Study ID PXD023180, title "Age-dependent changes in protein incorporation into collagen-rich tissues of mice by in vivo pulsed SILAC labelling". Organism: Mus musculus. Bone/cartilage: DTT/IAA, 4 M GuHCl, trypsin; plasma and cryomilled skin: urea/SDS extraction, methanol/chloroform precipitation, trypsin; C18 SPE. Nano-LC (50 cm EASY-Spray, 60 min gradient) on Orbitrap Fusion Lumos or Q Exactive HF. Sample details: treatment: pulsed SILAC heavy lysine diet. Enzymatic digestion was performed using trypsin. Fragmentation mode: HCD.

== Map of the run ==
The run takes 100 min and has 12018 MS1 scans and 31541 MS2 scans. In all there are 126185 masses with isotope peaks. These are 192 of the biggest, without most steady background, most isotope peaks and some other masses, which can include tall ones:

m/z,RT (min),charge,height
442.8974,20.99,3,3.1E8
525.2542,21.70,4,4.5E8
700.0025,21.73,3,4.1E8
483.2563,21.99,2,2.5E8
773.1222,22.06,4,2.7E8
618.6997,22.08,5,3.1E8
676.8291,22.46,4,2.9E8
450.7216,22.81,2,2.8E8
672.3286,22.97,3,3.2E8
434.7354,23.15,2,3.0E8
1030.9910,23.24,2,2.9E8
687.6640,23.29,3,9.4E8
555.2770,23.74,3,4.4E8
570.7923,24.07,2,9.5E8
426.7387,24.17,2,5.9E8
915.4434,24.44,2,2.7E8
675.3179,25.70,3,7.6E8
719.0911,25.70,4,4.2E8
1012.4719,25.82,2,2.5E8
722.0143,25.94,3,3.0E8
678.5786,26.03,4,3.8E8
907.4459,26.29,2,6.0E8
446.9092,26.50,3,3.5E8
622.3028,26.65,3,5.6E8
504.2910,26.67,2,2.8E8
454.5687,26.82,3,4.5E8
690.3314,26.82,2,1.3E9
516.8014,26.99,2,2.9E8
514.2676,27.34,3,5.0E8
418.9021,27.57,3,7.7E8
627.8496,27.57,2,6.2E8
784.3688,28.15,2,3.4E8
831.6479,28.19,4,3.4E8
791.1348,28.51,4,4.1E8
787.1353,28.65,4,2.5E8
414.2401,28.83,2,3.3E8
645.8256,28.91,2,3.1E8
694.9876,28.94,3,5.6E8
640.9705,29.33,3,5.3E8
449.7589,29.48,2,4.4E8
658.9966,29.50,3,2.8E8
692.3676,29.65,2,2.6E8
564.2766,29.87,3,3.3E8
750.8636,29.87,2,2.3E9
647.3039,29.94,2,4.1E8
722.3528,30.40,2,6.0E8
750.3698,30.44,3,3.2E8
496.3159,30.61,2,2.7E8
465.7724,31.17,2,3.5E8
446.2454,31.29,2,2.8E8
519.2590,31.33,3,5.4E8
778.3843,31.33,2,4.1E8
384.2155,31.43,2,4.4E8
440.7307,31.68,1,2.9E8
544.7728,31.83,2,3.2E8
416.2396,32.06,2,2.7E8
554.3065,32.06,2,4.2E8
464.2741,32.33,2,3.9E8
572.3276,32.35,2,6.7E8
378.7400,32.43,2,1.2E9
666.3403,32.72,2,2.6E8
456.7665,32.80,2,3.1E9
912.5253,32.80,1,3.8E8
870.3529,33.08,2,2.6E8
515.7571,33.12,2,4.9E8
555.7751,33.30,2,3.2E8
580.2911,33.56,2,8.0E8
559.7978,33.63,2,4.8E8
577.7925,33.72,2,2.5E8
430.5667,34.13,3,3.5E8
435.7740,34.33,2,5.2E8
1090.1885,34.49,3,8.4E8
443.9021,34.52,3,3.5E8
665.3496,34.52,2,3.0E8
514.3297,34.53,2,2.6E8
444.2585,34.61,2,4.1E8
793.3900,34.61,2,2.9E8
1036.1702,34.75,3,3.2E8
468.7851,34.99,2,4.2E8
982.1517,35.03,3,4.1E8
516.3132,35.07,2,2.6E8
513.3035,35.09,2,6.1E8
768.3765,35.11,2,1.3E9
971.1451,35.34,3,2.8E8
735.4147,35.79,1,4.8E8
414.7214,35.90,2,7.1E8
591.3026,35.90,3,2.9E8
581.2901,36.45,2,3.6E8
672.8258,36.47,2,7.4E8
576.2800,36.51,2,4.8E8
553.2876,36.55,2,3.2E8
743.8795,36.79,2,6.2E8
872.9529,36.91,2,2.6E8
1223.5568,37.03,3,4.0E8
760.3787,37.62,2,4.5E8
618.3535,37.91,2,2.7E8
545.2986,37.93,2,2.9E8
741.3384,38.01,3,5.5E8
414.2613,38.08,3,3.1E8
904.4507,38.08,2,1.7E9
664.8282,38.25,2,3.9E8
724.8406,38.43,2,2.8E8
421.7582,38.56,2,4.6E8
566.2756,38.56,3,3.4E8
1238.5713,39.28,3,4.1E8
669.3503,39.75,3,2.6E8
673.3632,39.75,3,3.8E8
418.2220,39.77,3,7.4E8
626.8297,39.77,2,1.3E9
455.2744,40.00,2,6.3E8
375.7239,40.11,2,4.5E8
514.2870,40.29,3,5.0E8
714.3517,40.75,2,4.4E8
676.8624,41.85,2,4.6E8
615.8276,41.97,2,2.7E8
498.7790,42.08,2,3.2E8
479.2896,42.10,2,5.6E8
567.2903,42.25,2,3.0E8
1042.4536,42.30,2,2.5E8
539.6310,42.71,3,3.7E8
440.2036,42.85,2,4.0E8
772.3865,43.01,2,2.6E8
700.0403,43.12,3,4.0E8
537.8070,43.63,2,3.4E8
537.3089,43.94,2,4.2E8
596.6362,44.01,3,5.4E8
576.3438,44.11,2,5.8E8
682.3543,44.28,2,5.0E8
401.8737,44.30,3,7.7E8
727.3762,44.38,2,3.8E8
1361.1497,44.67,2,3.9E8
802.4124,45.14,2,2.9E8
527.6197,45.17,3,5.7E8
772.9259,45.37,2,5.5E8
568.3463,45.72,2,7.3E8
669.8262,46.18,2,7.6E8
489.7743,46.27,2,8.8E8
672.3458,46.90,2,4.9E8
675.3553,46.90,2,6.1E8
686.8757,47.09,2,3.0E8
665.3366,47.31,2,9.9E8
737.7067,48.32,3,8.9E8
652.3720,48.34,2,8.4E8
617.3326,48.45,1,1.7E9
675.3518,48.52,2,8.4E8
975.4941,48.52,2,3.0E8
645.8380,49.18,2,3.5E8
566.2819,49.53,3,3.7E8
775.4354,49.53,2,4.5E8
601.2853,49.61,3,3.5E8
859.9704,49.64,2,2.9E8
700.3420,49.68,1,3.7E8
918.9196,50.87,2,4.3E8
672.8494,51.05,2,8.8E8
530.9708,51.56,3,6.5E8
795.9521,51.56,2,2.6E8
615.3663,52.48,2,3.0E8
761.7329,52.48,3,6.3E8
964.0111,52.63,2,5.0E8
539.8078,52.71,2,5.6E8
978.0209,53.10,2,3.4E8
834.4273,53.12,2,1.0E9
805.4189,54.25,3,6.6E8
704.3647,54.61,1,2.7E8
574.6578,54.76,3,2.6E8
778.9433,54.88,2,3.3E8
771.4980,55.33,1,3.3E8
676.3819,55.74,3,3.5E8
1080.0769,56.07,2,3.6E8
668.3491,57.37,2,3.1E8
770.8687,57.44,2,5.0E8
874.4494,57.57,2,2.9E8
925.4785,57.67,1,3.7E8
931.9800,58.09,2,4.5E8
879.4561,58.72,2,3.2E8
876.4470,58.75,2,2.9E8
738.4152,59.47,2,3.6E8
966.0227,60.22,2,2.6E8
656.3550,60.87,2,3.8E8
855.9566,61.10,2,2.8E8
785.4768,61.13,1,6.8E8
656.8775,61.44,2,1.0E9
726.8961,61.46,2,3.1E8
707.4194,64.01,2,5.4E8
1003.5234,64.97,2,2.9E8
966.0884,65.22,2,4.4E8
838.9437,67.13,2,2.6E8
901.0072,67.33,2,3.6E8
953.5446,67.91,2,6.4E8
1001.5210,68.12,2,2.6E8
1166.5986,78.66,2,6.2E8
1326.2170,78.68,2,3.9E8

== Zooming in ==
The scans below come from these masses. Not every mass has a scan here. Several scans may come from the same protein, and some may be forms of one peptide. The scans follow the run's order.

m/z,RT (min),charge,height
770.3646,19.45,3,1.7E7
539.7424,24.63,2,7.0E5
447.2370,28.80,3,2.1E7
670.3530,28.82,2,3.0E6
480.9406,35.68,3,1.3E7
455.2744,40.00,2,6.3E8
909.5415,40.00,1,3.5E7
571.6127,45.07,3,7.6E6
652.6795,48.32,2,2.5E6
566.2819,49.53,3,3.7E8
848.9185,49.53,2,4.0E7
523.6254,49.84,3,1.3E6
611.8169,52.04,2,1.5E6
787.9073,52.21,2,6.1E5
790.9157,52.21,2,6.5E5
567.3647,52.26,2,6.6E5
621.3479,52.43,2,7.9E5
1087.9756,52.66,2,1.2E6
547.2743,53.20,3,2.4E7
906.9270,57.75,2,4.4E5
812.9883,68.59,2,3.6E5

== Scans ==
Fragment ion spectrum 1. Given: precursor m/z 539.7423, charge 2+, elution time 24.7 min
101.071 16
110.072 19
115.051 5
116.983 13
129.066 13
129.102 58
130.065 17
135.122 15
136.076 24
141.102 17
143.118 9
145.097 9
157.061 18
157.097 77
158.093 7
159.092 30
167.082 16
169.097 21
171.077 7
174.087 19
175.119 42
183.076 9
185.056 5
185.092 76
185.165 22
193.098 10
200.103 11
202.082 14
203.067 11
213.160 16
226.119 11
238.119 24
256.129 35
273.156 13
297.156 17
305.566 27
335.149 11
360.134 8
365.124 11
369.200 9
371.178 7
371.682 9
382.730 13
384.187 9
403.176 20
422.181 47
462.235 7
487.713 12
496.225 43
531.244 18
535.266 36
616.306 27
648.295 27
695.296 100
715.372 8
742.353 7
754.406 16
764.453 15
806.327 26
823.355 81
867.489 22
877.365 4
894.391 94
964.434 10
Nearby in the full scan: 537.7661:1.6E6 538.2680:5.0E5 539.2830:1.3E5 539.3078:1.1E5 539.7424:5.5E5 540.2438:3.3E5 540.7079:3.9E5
Peptide call: SPAQC(cam)LSC(cam)R (secure)
Fragment annotation:
175.119 → y1
335.149 → y2
422.181 → y3
535.266 → y4
695.296 → y5
823.355 → y6
894.391 → y7
496.225 → y8^2
185.092 → b2
256.129 → b3
384.187 → b4
158.093 → y1-17
806.327 → y6-17
403.176 → y6-18^2
877.365 → y7-17
487.713 → y8-17^2
167.082 → b2-18
238.119 → b3-18
157.097 → a2
141.102 → internal PA-28
169.097 → internal PA
200.103 → internal AQ
297.156 → internal PAQ
360.134 → internal AQC(cam)
101.071 → imm. Q

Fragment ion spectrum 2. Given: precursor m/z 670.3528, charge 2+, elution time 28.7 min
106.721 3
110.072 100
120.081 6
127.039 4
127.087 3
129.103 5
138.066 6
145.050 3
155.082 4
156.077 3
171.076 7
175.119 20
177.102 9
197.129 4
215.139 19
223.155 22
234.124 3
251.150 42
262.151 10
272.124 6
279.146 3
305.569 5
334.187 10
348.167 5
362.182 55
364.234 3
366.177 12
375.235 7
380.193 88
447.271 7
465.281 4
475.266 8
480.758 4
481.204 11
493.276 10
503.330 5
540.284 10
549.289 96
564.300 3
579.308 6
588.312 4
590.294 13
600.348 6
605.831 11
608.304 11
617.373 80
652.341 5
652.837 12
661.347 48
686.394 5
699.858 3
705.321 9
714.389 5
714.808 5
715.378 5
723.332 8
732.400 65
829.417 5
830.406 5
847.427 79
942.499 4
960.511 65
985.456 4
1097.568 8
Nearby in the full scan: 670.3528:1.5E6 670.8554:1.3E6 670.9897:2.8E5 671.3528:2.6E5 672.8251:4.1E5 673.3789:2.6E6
Peptide call: ELHLDN(deam)NKLSR (probable)
Fragment annotation:
175.119 → y1
262.151 → y2
375.235 → y3
503.330 → y4
617.373 → y5
732.400 → y6
847.427 → y7
960.511 → y8
480.758 → y8^2
1097.568 → y9
549.289 → y9^2
605.831 → y10^2
380.193 → b3
493.276 → b4
608.304 → b5
723.332 → b6
600.348 → y5-17
714.389 → y6-18
715.378 → y6-17
829.417 → y7-18
830.406 → y7-17
942.499 → y8-18
540.284 → y9-18^2
475.266 → b4-18
590.294 → b5-18
705.321 → b6-18
215.139 → a2
465.281 → a4
661.347 → precursor-18^2
223.155 → internal LH-28
251.150 → internal LH
364.234 → internal LHL
366.177 → internal HLD
481.204 → internal HLDN(deam)
110.072 → imm. H

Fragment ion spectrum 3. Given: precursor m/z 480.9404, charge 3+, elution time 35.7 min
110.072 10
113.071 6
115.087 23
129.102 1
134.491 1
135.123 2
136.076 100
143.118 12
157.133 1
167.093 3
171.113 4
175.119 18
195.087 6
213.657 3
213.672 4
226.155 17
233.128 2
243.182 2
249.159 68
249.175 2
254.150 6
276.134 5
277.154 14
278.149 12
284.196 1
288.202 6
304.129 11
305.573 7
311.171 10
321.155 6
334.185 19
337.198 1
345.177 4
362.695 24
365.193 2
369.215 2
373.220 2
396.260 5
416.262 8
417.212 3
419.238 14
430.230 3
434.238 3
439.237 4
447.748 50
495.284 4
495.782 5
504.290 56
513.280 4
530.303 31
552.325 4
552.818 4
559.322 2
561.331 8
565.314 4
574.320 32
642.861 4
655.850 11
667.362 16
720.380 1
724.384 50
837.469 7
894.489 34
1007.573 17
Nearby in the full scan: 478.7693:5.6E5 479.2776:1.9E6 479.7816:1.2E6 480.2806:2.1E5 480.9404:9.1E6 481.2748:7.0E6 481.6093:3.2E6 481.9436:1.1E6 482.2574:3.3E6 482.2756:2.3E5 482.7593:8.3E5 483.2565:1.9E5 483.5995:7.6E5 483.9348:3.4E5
Peptide call: LYR(cit)LGLGHNQIR (outside chance)
Fragment annotation:
175.119 → y1
288.202 → y2
416.262 → y3
530.303 → y4
667.362 → y5
334.185 → y5^2
724.384 → y6
362.695 → y6^2
837.469 → y7
419.238 → y7^2
894.489 → y8
447.748 → y8^2
1007.573 → y9
504.290 → y9^2
277.154 → b2
434.238 → b3
513.280 → b9^2
439.237 → y8-17^2
495.782 → y9-17^2
574.320 → y10-17^2
655.850 → y11-17^2
417.212 → b3-17
249.159 → a2
143.118 → internal LG-28
167.093 → internal GH-28
171.113 → internal LG
195.087 → internal GH
284.196 → internal LGL
321.155 → internal YR(cit)
365.193 → internal GLGH
110.072 → imm. H
136.076 → imm. Y

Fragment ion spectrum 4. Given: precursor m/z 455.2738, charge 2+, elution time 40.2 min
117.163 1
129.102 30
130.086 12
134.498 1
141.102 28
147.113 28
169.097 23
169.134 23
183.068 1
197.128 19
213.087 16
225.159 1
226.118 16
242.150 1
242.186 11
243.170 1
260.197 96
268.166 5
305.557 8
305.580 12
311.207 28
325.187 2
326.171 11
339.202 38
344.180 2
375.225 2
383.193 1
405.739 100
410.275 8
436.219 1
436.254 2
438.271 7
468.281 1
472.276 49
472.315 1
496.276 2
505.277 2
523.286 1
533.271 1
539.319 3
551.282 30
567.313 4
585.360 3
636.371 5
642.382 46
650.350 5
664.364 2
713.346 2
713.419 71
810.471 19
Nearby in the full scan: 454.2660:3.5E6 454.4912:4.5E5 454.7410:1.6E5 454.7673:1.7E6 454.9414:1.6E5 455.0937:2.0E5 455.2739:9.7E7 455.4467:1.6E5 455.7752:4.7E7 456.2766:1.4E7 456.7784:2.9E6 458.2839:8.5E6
Peptide call: VPAGLPDLK (secure)
Fragment annotation:
147.113 → y1
260.197 → y2
375.225 → y3
472.276 → y4
585.360 → y5
642.382 → y6
713.419 → y7
810.471 → y8
405.739 → y8^2
197.128 → b2
268.166 → b3
325.187 → b4
438.271 → b5
650.350 → b7
129.102 → y1-18
130.086 → y1-17
242.186 → y2-18
243.170 → y2-17
169.134 → a2
410.275 → a5
141.102 → internal PA-28
169.097 → internal PA
213.087 → internal PD
226.118 → internal PAG
242.150 → internal AGL
326.171 → internal LPD
339.202 → internal PAGL
383.193 → internal GLPD
436.254 → internal PAGLP
551.282 → internal PAGLPD

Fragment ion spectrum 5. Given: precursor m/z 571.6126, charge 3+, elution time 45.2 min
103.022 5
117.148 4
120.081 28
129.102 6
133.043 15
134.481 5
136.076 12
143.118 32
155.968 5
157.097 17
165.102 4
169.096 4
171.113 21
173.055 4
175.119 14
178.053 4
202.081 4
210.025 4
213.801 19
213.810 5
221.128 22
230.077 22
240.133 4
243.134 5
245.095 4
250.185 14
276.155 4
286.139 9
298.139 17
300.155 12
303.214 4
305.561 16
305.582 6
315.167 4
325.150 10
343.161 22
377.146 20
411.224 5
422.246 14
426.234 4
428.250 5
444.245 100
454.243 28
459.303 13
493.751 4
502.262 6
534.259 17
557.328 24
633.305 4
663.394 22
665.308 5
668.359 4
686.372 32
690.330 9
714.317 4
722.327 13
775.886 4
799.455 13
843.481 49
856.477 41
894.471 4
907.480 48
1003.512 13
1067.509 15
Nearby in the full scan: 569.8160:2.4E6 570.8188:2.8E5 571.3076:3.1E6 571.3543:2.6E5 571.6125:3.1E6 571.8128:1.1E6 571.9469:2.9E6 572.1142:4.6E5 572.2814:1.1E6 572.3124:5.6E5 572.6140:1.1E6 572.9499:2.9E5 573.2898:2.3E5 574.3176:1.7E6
Peptide call: VGINDFC(cam)PM(ox)GFGVKR (secure)
Fragment annotation:
175.119 → y1
303.214 → y2
459.303 → y4
663.394 → y6
907.480 → y8
454.243 → y8^2
1067.509 → y9
534.259 → y9^2
665.308 → y11^2
722.327 → y12^2
157.097 → b2
843.481 → y8-64
422.246 → y8-64^2
1003.512 → y9-64
502.262 → y9-64^2
633.305 → y11-64^2
690.330 → y12-64^2
129.102 → a2
343.161 → internal IND
377.146 → internal NDF
120.081 → imm. F
133.043 → imm. C(cam)

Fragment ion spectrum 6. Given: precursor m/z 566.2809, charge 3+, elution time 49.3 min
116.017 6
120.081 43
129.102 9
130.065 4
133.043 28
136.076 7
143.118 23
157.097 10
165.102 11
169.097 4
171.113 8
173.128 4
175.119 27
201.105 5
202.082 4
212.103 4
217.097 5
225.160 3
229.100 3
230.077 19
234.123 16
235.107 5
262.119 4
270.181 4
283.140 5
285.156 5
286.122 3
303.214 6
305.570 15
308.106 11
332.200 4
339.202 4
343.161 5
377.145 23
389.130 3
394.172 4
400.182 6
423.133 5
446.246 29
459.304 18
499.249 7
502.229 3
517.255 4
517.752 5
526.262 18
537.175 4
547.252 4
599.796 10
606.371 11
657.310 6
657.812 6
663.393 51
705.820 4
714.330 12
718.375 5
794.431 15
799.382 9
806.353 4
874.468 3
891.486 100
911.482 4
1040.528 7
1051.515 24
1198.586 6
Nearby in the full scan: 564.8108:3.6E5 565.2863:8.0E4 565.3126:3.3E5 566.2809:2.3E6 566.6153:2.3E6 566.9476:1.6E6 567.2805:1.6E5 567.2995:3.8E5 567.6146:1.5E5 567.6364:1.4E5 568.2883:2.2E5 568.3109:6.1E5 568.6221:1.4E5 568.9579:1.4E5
Compared with scan 5, this peptide measures about 16.00 Da lighter. The peaks in common include that scan's b2, y1, y2, y4 and y6. Shifted by that mass, divided by the ion's charge: scan 5's y8 to 891.486, y8^2 to 446.246, y9 to 1051.515, y9^2 to 526.262, y11^2 to 657.310.
Peptide call: VGINDFC(cam)PMGFGVKR (secure)
Fragment annotation:
175.119 → y1
303.214 → y2
459.304 → y4
606.371 → y5
663.393 → y6
332.200 → y6^2
794.431 → y7
891.486 → y8
446.246 → y8^2
1051.515 → y9
526.262 → y9^2
1198.586 → y10
599.796 → y10^2
657.310 → y11^2
714.330 → y12^2
799.382 → y14^2
157.097 → b2
270.181 → b3
499.249 → b5
806.353 → b7
517.752 → y9-17^2
705.820 → y12-17^2
129.102 → a2
143.118 → internal GI-28
171.113 → internal GI
201.105 → internal PM-28
202.082 → internal ND-28
229.100 → internal PM
230.077 → internal ND
262.119 → internal GFG
285.156 → internal GIN
286.122 → internal PMG
308.106 → internal FC(cam)
343.161 → internal IND
377.145 → internal NDF
389.130 → internal C(cam)PM
400.182 → internal GIND
423.133 → internal DFC(cam)
537.175 → internal NDFC(cam)
120.081 → imm. F
133.043 → imm. C(cam)
657.812 → y11^2+i

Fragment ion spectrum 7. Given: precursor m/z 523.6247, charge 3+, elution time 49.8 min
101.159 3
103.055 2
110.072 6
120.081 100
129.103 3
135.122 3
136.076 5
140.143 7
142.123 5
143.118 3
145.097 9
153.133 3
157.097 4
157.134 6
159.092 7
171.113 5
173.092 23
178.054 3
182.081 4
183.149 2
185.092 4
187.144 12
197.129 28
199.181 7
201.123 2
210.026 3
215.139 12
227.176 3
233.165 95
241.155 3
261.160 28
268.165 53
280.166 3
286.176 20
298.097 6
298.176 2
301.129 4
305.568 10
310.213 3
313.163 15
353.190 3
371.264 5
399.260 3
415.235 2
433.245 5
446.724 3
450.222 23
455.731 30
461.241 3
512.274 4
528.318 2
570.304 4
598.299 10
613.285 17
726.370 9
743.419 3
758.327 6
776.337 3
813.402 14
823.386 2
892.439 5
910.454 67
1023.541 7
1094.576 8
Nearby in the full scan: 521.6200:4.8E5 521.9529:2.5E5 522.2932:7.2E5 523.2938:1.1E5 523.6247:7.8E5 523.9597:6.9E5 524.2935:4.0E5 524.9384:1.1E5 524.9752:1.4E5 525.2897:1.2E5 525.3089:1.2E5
Peptide call: FIITALPSIYHC(cam)K(+6) (secure)
Fragment annotation:
153.133 → y1
313.163 → y2
450.222 → y3
613.285 → y4
726.370 → y5
813.402 → y6
910.454 → y7
455.731 → y7^2
1023.541 → y8
512.274 → y8^2
1094.576 → y9
261.160 → b2
135.122 → y1-18
892.439 → y7-18
446.724 → y7-18^2
528.318 → b5-18
233.165 → a2
145.097 → internal TA-28
157.097 → internal PS-28
173.092 → internal TA
185.092 → internal PS
187.144 → internal IT-28
197.129 → internal IT-18
199.181 → internal II-28
201.123 → internal SI
215.139 → internal IT
227.176 → internal II
268.165 → internal ITA-18
280.166 → internal LPS-18
286.176 → internal ITA
298.097 → internal HC(cam)
298.176 → internal LPS
301.129 → internal YH
399.260 → internal IITA
461.241 → internal PSIY
598.299 → internal PSIYH
758.327 → internal PSIYHC(cam)
110.072 → imm. H
120.081 → imm. F
136.076 → imm. Y

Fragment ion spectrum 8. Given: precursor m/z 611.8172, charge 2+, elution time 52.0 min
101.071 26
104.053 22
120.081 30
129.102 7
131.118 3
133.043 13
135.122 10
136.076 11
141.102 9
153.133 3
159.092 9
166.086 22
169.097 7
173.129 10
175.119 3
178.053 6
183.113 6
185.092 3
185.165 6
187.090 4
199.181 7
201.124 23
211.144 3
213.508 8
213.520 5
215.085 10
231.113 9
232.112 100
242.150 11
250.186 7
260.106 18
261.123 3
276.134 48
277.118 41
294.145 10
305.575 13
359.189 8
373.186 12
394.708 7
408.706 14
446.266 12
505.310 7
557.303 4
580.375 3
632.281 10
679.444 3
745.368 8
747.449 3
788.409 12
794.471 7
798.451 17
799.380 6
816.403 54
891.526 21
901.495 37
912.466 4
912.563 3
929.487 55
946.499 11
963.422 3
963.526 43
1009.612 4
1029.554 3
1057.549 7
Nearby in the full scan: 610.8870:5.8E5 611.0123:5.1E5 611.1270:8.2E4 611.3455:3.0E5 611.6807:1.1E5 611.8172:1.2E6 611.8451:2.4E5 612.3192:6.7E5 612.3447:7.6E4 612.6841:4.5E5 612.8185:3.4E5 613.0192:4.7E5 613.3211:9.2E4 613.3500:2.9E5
Peptide call: C(cam)VTDRLAIQF (secure)
Fragment annotation:
166.086 → y1
294.145 → y2
747.449 → y6
963.526 → y8
260.106 → b2
632.281 → b5
745.368 → b6
373.186 → b6^2
816.403 → b7
408.706 → b7^2
929.487 → b8
1057.549 → b9
276.134 → y2-18
277.118 → y2-17
946.499 → y8-17
799.380 → b7-17
912.466 → b8-17
133.043 → a1
232.112 → a2
788.409 → a7
901.495 → a8
1029.554 → a9
173.129 → internal VT-28
183.113 → internal VT-18
201.124 → internal VT
242.150 → internal IQ
101.071 → imm. Q
120.081 → imm. F

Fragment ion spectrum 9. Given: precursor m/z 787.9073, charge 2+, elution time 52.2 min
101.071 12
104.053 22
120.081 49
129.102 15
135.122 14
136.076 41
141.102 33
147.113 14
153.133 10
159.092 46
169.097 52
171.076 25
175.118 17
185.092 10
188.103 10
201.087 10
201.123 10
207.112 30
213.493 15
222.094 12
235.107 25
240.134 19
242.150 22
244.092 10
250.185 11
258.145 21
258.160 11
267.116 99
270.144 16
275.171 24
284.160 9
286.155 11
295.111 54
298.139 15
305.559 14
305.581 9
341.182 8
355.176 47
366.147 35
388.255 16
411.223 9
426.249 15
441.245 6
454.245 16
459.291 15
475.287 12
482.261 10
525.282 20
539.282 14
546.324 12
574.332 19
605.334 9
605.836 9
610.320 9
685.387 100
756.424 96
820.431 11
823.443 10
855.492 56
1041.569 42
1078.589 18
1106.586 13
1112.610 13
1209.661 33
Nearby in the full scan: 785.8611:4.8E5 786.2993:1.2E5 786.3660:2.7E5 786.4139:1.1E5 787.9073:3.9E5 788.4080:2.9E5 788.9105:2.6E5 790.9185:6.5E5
Peptide call: MYAPAWVAPEALQK (secure)
Fragment annotation:
147.113 → y1
275.171 → y2
388.255 → y3
459.291 → y4
685.387 → y6
756.424 → y7
855.492 → y8
1041.569 → y9
1112.610 → y10
1209.661 → y11
605.334 → y11^2
295.111 → b2
366.147 → b3
129.102 → y1-18
258.145 → y2-17
267.116 → a2
141.102 → internal AP-28
169.097 → internal AP
201.087 → internal EA
207.112 → internal YA-28
235.107 → internal YA
240.134 → internal APA
242.150 → internal LQ
258.160 → internal WV-28
286.155 → internal WV
298.139 → internal APE
355.176 → internal PAW
411.223 → internal PEAL
454.245 → internal PAWV
525.282 → internal PAWVA
539.282 → internal PEALQ
101.071 → imm. Q
104.053 → imm. M
136.076 → imm. Y
159.092 → imm. W
605.836 → y11^2+i

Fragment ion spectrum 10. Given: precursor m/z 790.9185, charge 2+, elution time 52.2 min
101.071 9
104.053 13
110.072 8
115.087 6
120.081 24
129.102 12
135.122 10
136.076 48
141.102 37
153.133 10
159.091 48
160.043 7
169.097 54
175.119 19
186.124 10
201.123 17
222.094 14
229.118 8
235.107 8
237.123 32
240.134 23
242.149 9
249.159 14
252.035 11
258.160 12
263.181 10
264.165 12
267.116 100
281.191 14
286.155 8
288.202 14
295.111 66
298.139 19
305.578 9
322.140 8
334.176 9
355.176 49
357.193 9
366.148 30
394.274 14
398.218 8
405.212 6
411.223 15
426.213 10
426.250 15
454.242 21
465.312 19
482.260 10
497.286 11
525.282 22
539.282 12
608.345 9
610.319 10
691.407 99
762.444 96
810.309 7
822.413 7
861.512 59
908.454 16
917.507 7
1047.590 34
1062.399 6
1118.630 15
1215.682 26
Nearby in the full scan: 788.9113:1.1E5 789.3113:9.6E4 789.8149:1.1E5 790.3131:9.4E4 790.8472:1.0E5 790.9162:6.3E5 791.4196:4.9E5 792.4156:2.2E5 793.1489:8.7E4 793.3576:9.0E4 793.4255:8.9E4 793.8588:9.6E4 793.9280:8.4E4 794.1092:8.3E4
Compared with scan 9, the neutral mass is about 6.02 Da heavier. Recurring here: that scan's b2 and b3. Shifted by that mass: that scan's y1 to 153.133, y2 to 281.191, y3 to 394.274, y4 to 465.312, y6 to 691.407.
Peptide call: MYAPAWVAPEALQK(+6) (secure)
Fragment annotation:
153.133 → y1
281.191 → y2
394.274 → y3
465.312 → y4
691.407 → y6
762.444 → y7
861.512 → y8
1047.590 → y9
1118.630 → y10
1215.682 → y11
608.345 → y11^2
295.111 → b2
366.148 → b3
135.122 → y1-18
263.181 → y2-18
264.165 → y2-17
267.116 → a2
141.102 → internal AP-28
169.097 → internal AP
235.107 → internal YA
240.134 → internal APA
242.149 → internal LQ
258.160 → internal WV-28
286.155 → internal WV
298.139 → internal APE
355.176 → internal PAW
357.193 → internal AWV
411.223 → internal PEAL
426.213 → internal APAW
454.242 → internal PAWV
525.282 → internal PAWVA
539.282 → internal PEALQ
101.071 → imm. Q
104.053 → imm. M
136.076 → imm. Y
159.091 → imm. W

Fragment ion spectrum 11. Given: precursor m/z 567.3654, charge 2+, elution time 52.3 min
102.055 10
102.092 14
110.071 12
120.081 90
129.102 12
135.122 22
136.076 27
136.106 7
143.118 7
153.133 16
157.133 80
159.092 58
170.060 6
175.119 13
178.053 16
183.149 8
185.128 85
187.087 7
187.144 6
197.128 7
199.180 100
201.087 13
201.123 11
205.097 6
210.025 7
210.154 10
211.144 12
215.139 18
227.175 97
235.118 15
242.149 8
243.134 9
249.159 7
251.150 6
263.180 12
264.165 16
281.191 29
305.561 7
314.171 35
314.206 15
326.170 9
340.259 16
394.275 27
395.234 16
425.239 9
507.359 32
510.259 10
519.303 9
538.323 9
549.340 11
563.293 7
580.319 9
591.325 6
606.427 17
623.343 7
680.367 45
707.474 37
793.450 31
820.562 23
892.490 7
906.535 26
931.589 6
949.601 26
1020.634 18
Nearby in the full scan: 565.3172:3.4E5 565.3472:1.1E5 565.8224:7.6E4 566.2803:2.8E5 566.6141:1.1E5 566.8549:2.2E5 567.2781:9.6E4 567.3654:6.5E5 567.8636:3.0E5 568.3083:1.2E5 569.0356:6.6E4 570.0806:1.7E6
Peptide call: LAELTVLLQK(+6) (secure)
Fragment annotation:
153.133 → y1
281.191 → y2
394.275 → y3
507.359 → y4
606.427 → y5
707.474 → y6
820.562 → y7
949.601 → y8
1020.634 → y9
185.128 → b2
314.171 → b3
135.122 → y1-18
136.106 → y1-17
263.180 → y2-18
264.165 → y2-17
931.589 → y8-18
157.133 → a2
314.206 → internal LTV
102.055 → imm. E

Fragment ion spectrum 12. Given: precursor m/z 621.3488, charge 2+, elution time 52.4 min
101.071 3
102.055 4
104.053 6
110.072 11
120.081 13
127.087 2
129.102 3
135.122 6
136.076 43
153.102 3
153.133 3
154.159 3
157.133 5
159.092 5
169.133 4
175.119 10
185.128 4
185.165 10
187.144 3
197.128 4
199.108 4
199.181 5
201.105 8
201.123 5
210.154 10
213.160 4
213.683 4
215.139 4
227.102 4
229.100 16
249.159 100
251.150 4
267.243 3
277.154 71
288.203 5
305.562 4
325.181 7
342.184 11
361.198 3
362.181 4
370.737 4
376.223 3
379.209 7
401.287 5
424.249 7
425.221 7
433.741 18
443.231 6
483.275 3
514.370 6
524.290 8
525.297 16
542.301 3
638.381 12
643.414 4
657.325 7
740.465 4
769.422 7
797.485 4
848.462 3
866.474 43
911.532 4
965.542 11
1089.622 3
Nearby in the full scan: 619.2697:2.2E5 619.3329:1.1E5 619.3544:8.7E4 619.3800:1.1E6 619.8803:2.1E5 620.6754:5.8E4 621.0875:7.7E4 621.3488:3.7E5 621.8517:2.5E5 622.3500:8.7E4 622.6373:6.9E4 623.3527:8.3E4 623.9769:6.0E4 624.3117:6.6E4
Peptide call: YIVPMITVDGK(+6) (secure)
Fragment annotation:
153.133 → y1
210.154 → y2
325.181 → y3
424.249 → y4
525.297 → y5
638.381 → y6
769.422 → y7
866.474 → y8
433.741 → y8^2
965.542 → y9
483.275 → y9^2
277.154 → b2
376.223 → b3
135.122 → y1-18
848.462 → y8-18
249.159 → a2
169.133 → internal VP-28
185.165 → internal IV-28
187.144 → internal IT-28
197.128 → internal VP
201.105 → internal PM-28
201.123 → internal TV
213.160 → internal IV
215.139 → internal IT
229.100 → internal PM
342.184 → internal PMI
443.231 → internal PMIT
542.301 → internal PMITV
657.325 → internal PMITVD
104.053 → imm. M
136.076 → imm. Y

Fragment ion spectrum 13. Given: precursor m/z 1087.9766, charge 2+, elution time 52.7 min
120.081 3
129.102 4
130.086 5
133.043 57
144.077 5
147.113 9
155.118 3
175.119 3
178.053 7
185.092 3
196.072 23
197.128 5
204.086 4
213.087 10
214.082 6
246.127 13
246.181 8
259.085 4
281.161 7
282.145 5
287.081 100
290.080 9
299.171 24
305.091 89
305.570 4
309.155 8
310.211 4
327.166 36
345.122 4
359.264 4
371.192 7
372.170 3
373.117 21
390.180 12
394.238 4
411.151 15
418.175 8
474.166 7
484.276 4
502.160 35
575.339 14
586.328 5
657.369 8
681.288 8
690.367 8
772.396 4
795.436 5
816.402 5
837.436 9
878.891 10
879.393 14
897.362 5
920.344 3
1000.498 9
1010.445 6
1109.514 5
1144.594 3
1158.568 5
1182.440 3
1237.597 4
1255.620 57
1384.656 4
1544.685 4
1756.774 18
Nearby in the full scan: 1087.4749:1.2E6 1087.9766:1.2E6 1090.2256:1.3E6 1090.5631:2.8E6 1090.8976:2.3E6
Peptide call: GSC(cam)IPDC(cam)EPGTYFDSELVK isolated at M+1 (secure)
Fragment annotation:
147.113 → y1
246.181 → y2
359.264 → y3
575.339 → y5
690.367 → y6
837.436 → y7
1000.498 → y8
1158.568 → y10
1255.620 → y11
1384.656 → y12
1544.685 → y13
1756.774 → y15
878.891 → y15^2
305.091 → b3
418.175 → b4
129.102 → y1-18
130.086 → y1-17
287.081 → b3-18
390.180 → a4
185.092 → internal PD-28
213.087 → internal PD
290.080 → internal C(cam)E
373.117 → internal PDC(cam)
502.160 → internal PDC(cam)E
681.288 → internal PGTYFD
120.081 → imm. F
133.043 → imm. C(cam)
879.393 → y15^2+i

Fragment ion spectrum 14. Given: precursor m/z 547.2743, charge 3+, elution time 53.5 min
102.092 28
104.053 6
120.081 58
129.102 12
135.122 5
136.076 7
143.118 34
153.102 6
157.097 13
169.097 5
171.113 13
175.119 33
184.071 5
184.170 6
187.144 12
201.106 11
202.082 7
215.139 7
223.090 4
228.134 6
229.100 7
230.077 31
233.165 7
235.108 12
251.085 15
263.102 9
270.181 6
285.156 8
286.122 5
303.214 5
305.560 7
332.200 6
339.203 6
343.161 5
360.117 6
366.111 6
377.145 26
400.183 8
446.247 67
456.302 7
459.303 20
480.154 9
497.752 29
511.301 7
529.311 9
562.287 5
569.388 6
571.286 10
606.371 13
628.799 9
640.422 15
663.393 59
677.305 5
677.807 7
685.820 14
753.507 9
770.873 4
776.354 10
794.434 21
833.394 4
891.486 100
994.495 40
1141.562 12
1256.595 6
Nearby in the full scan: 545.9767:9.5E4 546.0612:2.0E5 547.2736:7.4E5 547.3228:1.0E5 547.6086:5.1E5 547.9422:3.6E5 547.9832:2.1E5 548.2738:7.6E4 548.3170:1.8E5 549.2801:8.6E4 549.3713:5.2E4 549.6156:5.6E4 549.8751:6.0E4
Relative to scan 6, this peptide measures about 57.02 Da lighter. Shared peaks include scan 6's y2, y4, y5, y6, y6^2, y7, y8 and y8^2. Shifted by that mass, divided by the ion's charge: scan 6's y9 to 994.495, y9^2 to 497.752, y10 to 1141.562, y10^2 to 571.286, y11^2 to 628.799.
Peptide call: VGINDFCPMGFGVKR (secure)
Fragment annotation:
175.119 → y1
303.214 → y2
459.303 → y4
606.371 → y5
663.393 → y6
332.200 → y6^2
794.434 → y7
891.486 → y8
446.247 → y8^2
994.495 → y9
497.752 → y9^2
1141.562 → y10
571.286 → y10^2
1256.595 → y11
628.799 → y11^2
685.820 → y12^2
770.873 → y14^2
157.097 → b2
270.181 → b3
677.305 → y12-17^2
129.102 → a2
143.118 → internal GI-28
171.113 → internal GI
201.106 → internal PM-28
202.082 → internal ND-28
223.090 → internal FC-28
228.134 → internal IN
229.100 → internal PM
230.077 → internal ND
235.108 → internal DF-28
251.085 → internal FC
263.102 → internal DF
285.156 → internal GIN
286.122 → internal PMG
343.161 → internal IND
366.111 → internal DFC
377.145 → internal NDF
400.183 → internal GIND
480.154 → internal NDFC
104.053 → imm. M
120.081 → imm. F
677.807 → y12-17^2+i

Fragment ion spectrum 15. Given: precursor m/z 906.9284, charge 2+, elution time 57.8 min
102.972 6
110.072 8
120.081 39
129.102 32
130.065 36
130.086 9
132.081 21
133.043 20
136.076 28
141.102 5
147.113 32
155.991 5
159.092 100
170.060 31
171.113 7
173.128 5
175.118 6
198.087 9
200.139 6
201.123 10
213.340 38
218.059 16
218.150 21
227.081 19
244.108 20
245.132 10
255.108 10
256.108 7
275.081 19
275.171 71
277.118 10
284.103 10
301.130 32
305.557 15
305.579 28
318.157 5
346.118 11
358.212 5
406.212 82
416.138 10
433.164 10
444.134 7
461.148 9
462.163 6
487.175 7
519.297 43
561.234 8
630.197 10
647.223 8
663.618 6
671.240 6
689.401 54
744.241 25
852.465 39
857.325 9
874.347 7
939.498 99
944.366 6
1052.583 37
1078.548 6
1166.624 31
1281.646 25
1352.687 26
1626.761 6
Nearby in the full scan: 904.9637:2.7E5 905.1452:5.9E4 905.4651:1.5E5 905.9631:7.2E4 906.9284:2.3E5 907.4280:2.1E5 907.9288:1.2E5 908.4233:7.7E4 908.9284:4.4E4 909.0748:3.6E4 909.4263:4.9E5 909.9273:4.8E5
Peptide call: WGGC(cam)ADNLSYGLLMGAK (secure)
Fragment annotation:
147.113 → y1
218.150 → y2
275.171 → y3
406.212 → y4
519.297 → y5
689.401 → y7
852.465 → y8
939.498 → y9
1052.583 → y10
1166.624 → y11
1281.646 → y12
1352.687 → y13
1626.761 → y16
244.108 → b2
301.130 → b3
647.223 → b6
874.347 → b8
129.102 → y1-18
130.086 → y1-17
200.139 → y2-18
201.123 → y2-17
744.241 → b7-17
857.325 → b8-17
171.113 → internal GL
218.059 → internal GC(cam)
245.132 → internal LM
275.081 → internal GGC(cam)
346.118 → internal GGC(cam)A
358.212 → internal LLM
461.148 → internal C(cam)ADN
133.043 → imm. C(cam)
136.076 → imm. Y
159.092 → imm. W

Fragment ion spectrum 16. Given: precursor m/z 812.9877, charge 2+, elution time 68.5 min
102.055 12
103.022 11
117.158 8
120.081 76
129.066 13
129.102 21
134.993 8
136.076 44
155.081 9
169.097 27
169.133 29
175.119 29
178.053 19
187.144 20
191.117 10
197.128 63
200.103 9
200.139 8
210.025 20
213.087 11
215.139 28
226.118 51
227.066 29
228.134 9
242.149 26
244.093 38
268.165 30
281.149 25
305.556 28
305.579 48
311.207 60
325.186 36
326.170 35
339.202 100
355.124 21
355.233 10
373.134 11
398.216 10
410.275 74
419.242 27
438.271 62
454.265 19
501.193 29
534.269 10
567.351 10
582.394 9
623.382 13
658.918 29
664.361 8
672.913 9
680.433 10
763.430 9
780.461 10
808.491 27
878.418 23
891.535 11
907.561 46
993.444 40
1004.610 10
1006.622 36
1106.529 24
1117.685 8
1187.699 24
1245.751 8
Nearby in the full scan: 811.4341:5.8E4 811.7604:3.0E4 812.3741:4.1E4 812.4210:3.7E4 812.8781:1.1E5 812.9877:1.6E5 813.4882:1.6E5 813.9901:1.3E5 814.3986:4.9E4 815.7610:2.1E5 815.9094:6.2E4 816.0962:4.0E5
Compared with scan 4, this peptide measures about 715.43 Da heavier. Recurring here: scan 4's b2, b3, b4 and b5. Shifted by that mass: scan 4's y4 to 1187.699 (y10 here).
Peptide call: VPAGLPDLKLLQVVY (secure)
Fragment annotation:
281.149 → y2
1187.699 → y10
197.128 → b2
268.165 → b3
325.186 → b4
438.271 → b5
763.430 → b8
891.535 → b9
1004.610 → b10
1117.685 → b11
1245.751 → b12
623.382 → b12^2
672.913 → b13^2
169.133 → a2
410.275 → a5
226.118 → internal PAG
242.149 → internal AGL
326.170 → internal LPD
339.202 → internal PAGL
355.233 → internal LLQ
454.265 → internal PDLK
567.351 → internal PDLKL
680.433 → internal PDLKLL
136.076 → imm. Y

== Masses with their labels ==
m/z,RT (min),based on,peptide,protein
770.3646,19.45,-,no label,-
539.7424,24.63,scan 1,SPAQC(cam)LSC(cam)R,Pcsk6
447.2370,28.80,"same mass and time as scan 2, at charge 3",ELHLDN(deam)NKLSR,Bgn
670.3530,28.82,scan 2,ELHLDN(deam)NKLSR,Bgn
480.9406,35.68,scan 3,LYR(cit)LGLGHNQIR (only a guess),"Bgn, if the peptide is right"
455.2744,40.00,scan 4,VPAGLPDLK,Bgn
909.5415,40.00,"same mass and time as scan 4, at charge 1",VPAGLPDLK,Bgn
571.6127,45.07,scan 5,VGINDFC(cam)PM(ox)GFGVKR,Bgn
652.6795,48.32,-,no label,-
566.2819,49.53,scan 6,VGINDFC(cam)PMGFGVKR,Bgn
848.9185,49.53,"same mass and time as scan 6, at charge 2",VGINDFC(cam)PMGFGVKR,Bgn
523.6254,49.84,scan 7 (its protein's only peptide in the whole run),FIITALPSIYHC(cam)K(+6),Tmx1 (rests on one peptide)
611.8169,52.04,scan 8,C(cam)VTDRLAIQF,Bgn
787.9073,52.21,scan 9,MYAPAWVAPEALQK,Ilk
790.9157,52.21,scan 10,MYAPAWVAPEALQK(+6),Ilk
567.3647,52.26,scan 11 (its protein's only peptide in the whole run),LAELTVLLQK(+6),Sun1 (rests on one peptide)
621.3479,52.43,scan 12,YIVPMITVDGK(+6),Akr1a1
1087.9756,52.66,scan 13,GSC(cam)IPDC(cam)EPGTYFDSELVK isolated at M+1,Pcsk6
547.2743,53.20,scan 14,VGINDFCPMGFGVKR,Bgn
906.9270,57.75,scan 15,WGGC(cam)ADNLSYGLLMGAK,Wnt11
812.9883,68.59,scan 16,VPAGLPDLKLLQVVY,Bgn

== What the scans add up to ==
- Scans 1 and 13: 2 peptides of Proprotein convertase subtilisin/kexin type 6 (Pcsk6, F6XJP7). These scans cover residues 750-758 and 816-834 of its 959 residues.
- Scans 2, 4, 5, 6, 8, 14 and 16: 5 peptides of Biglycan (Bgn, P28653). These scans cover residues 282-307, 316-330 and 355-364 of its 369 residues. Scan 3 may belong here too.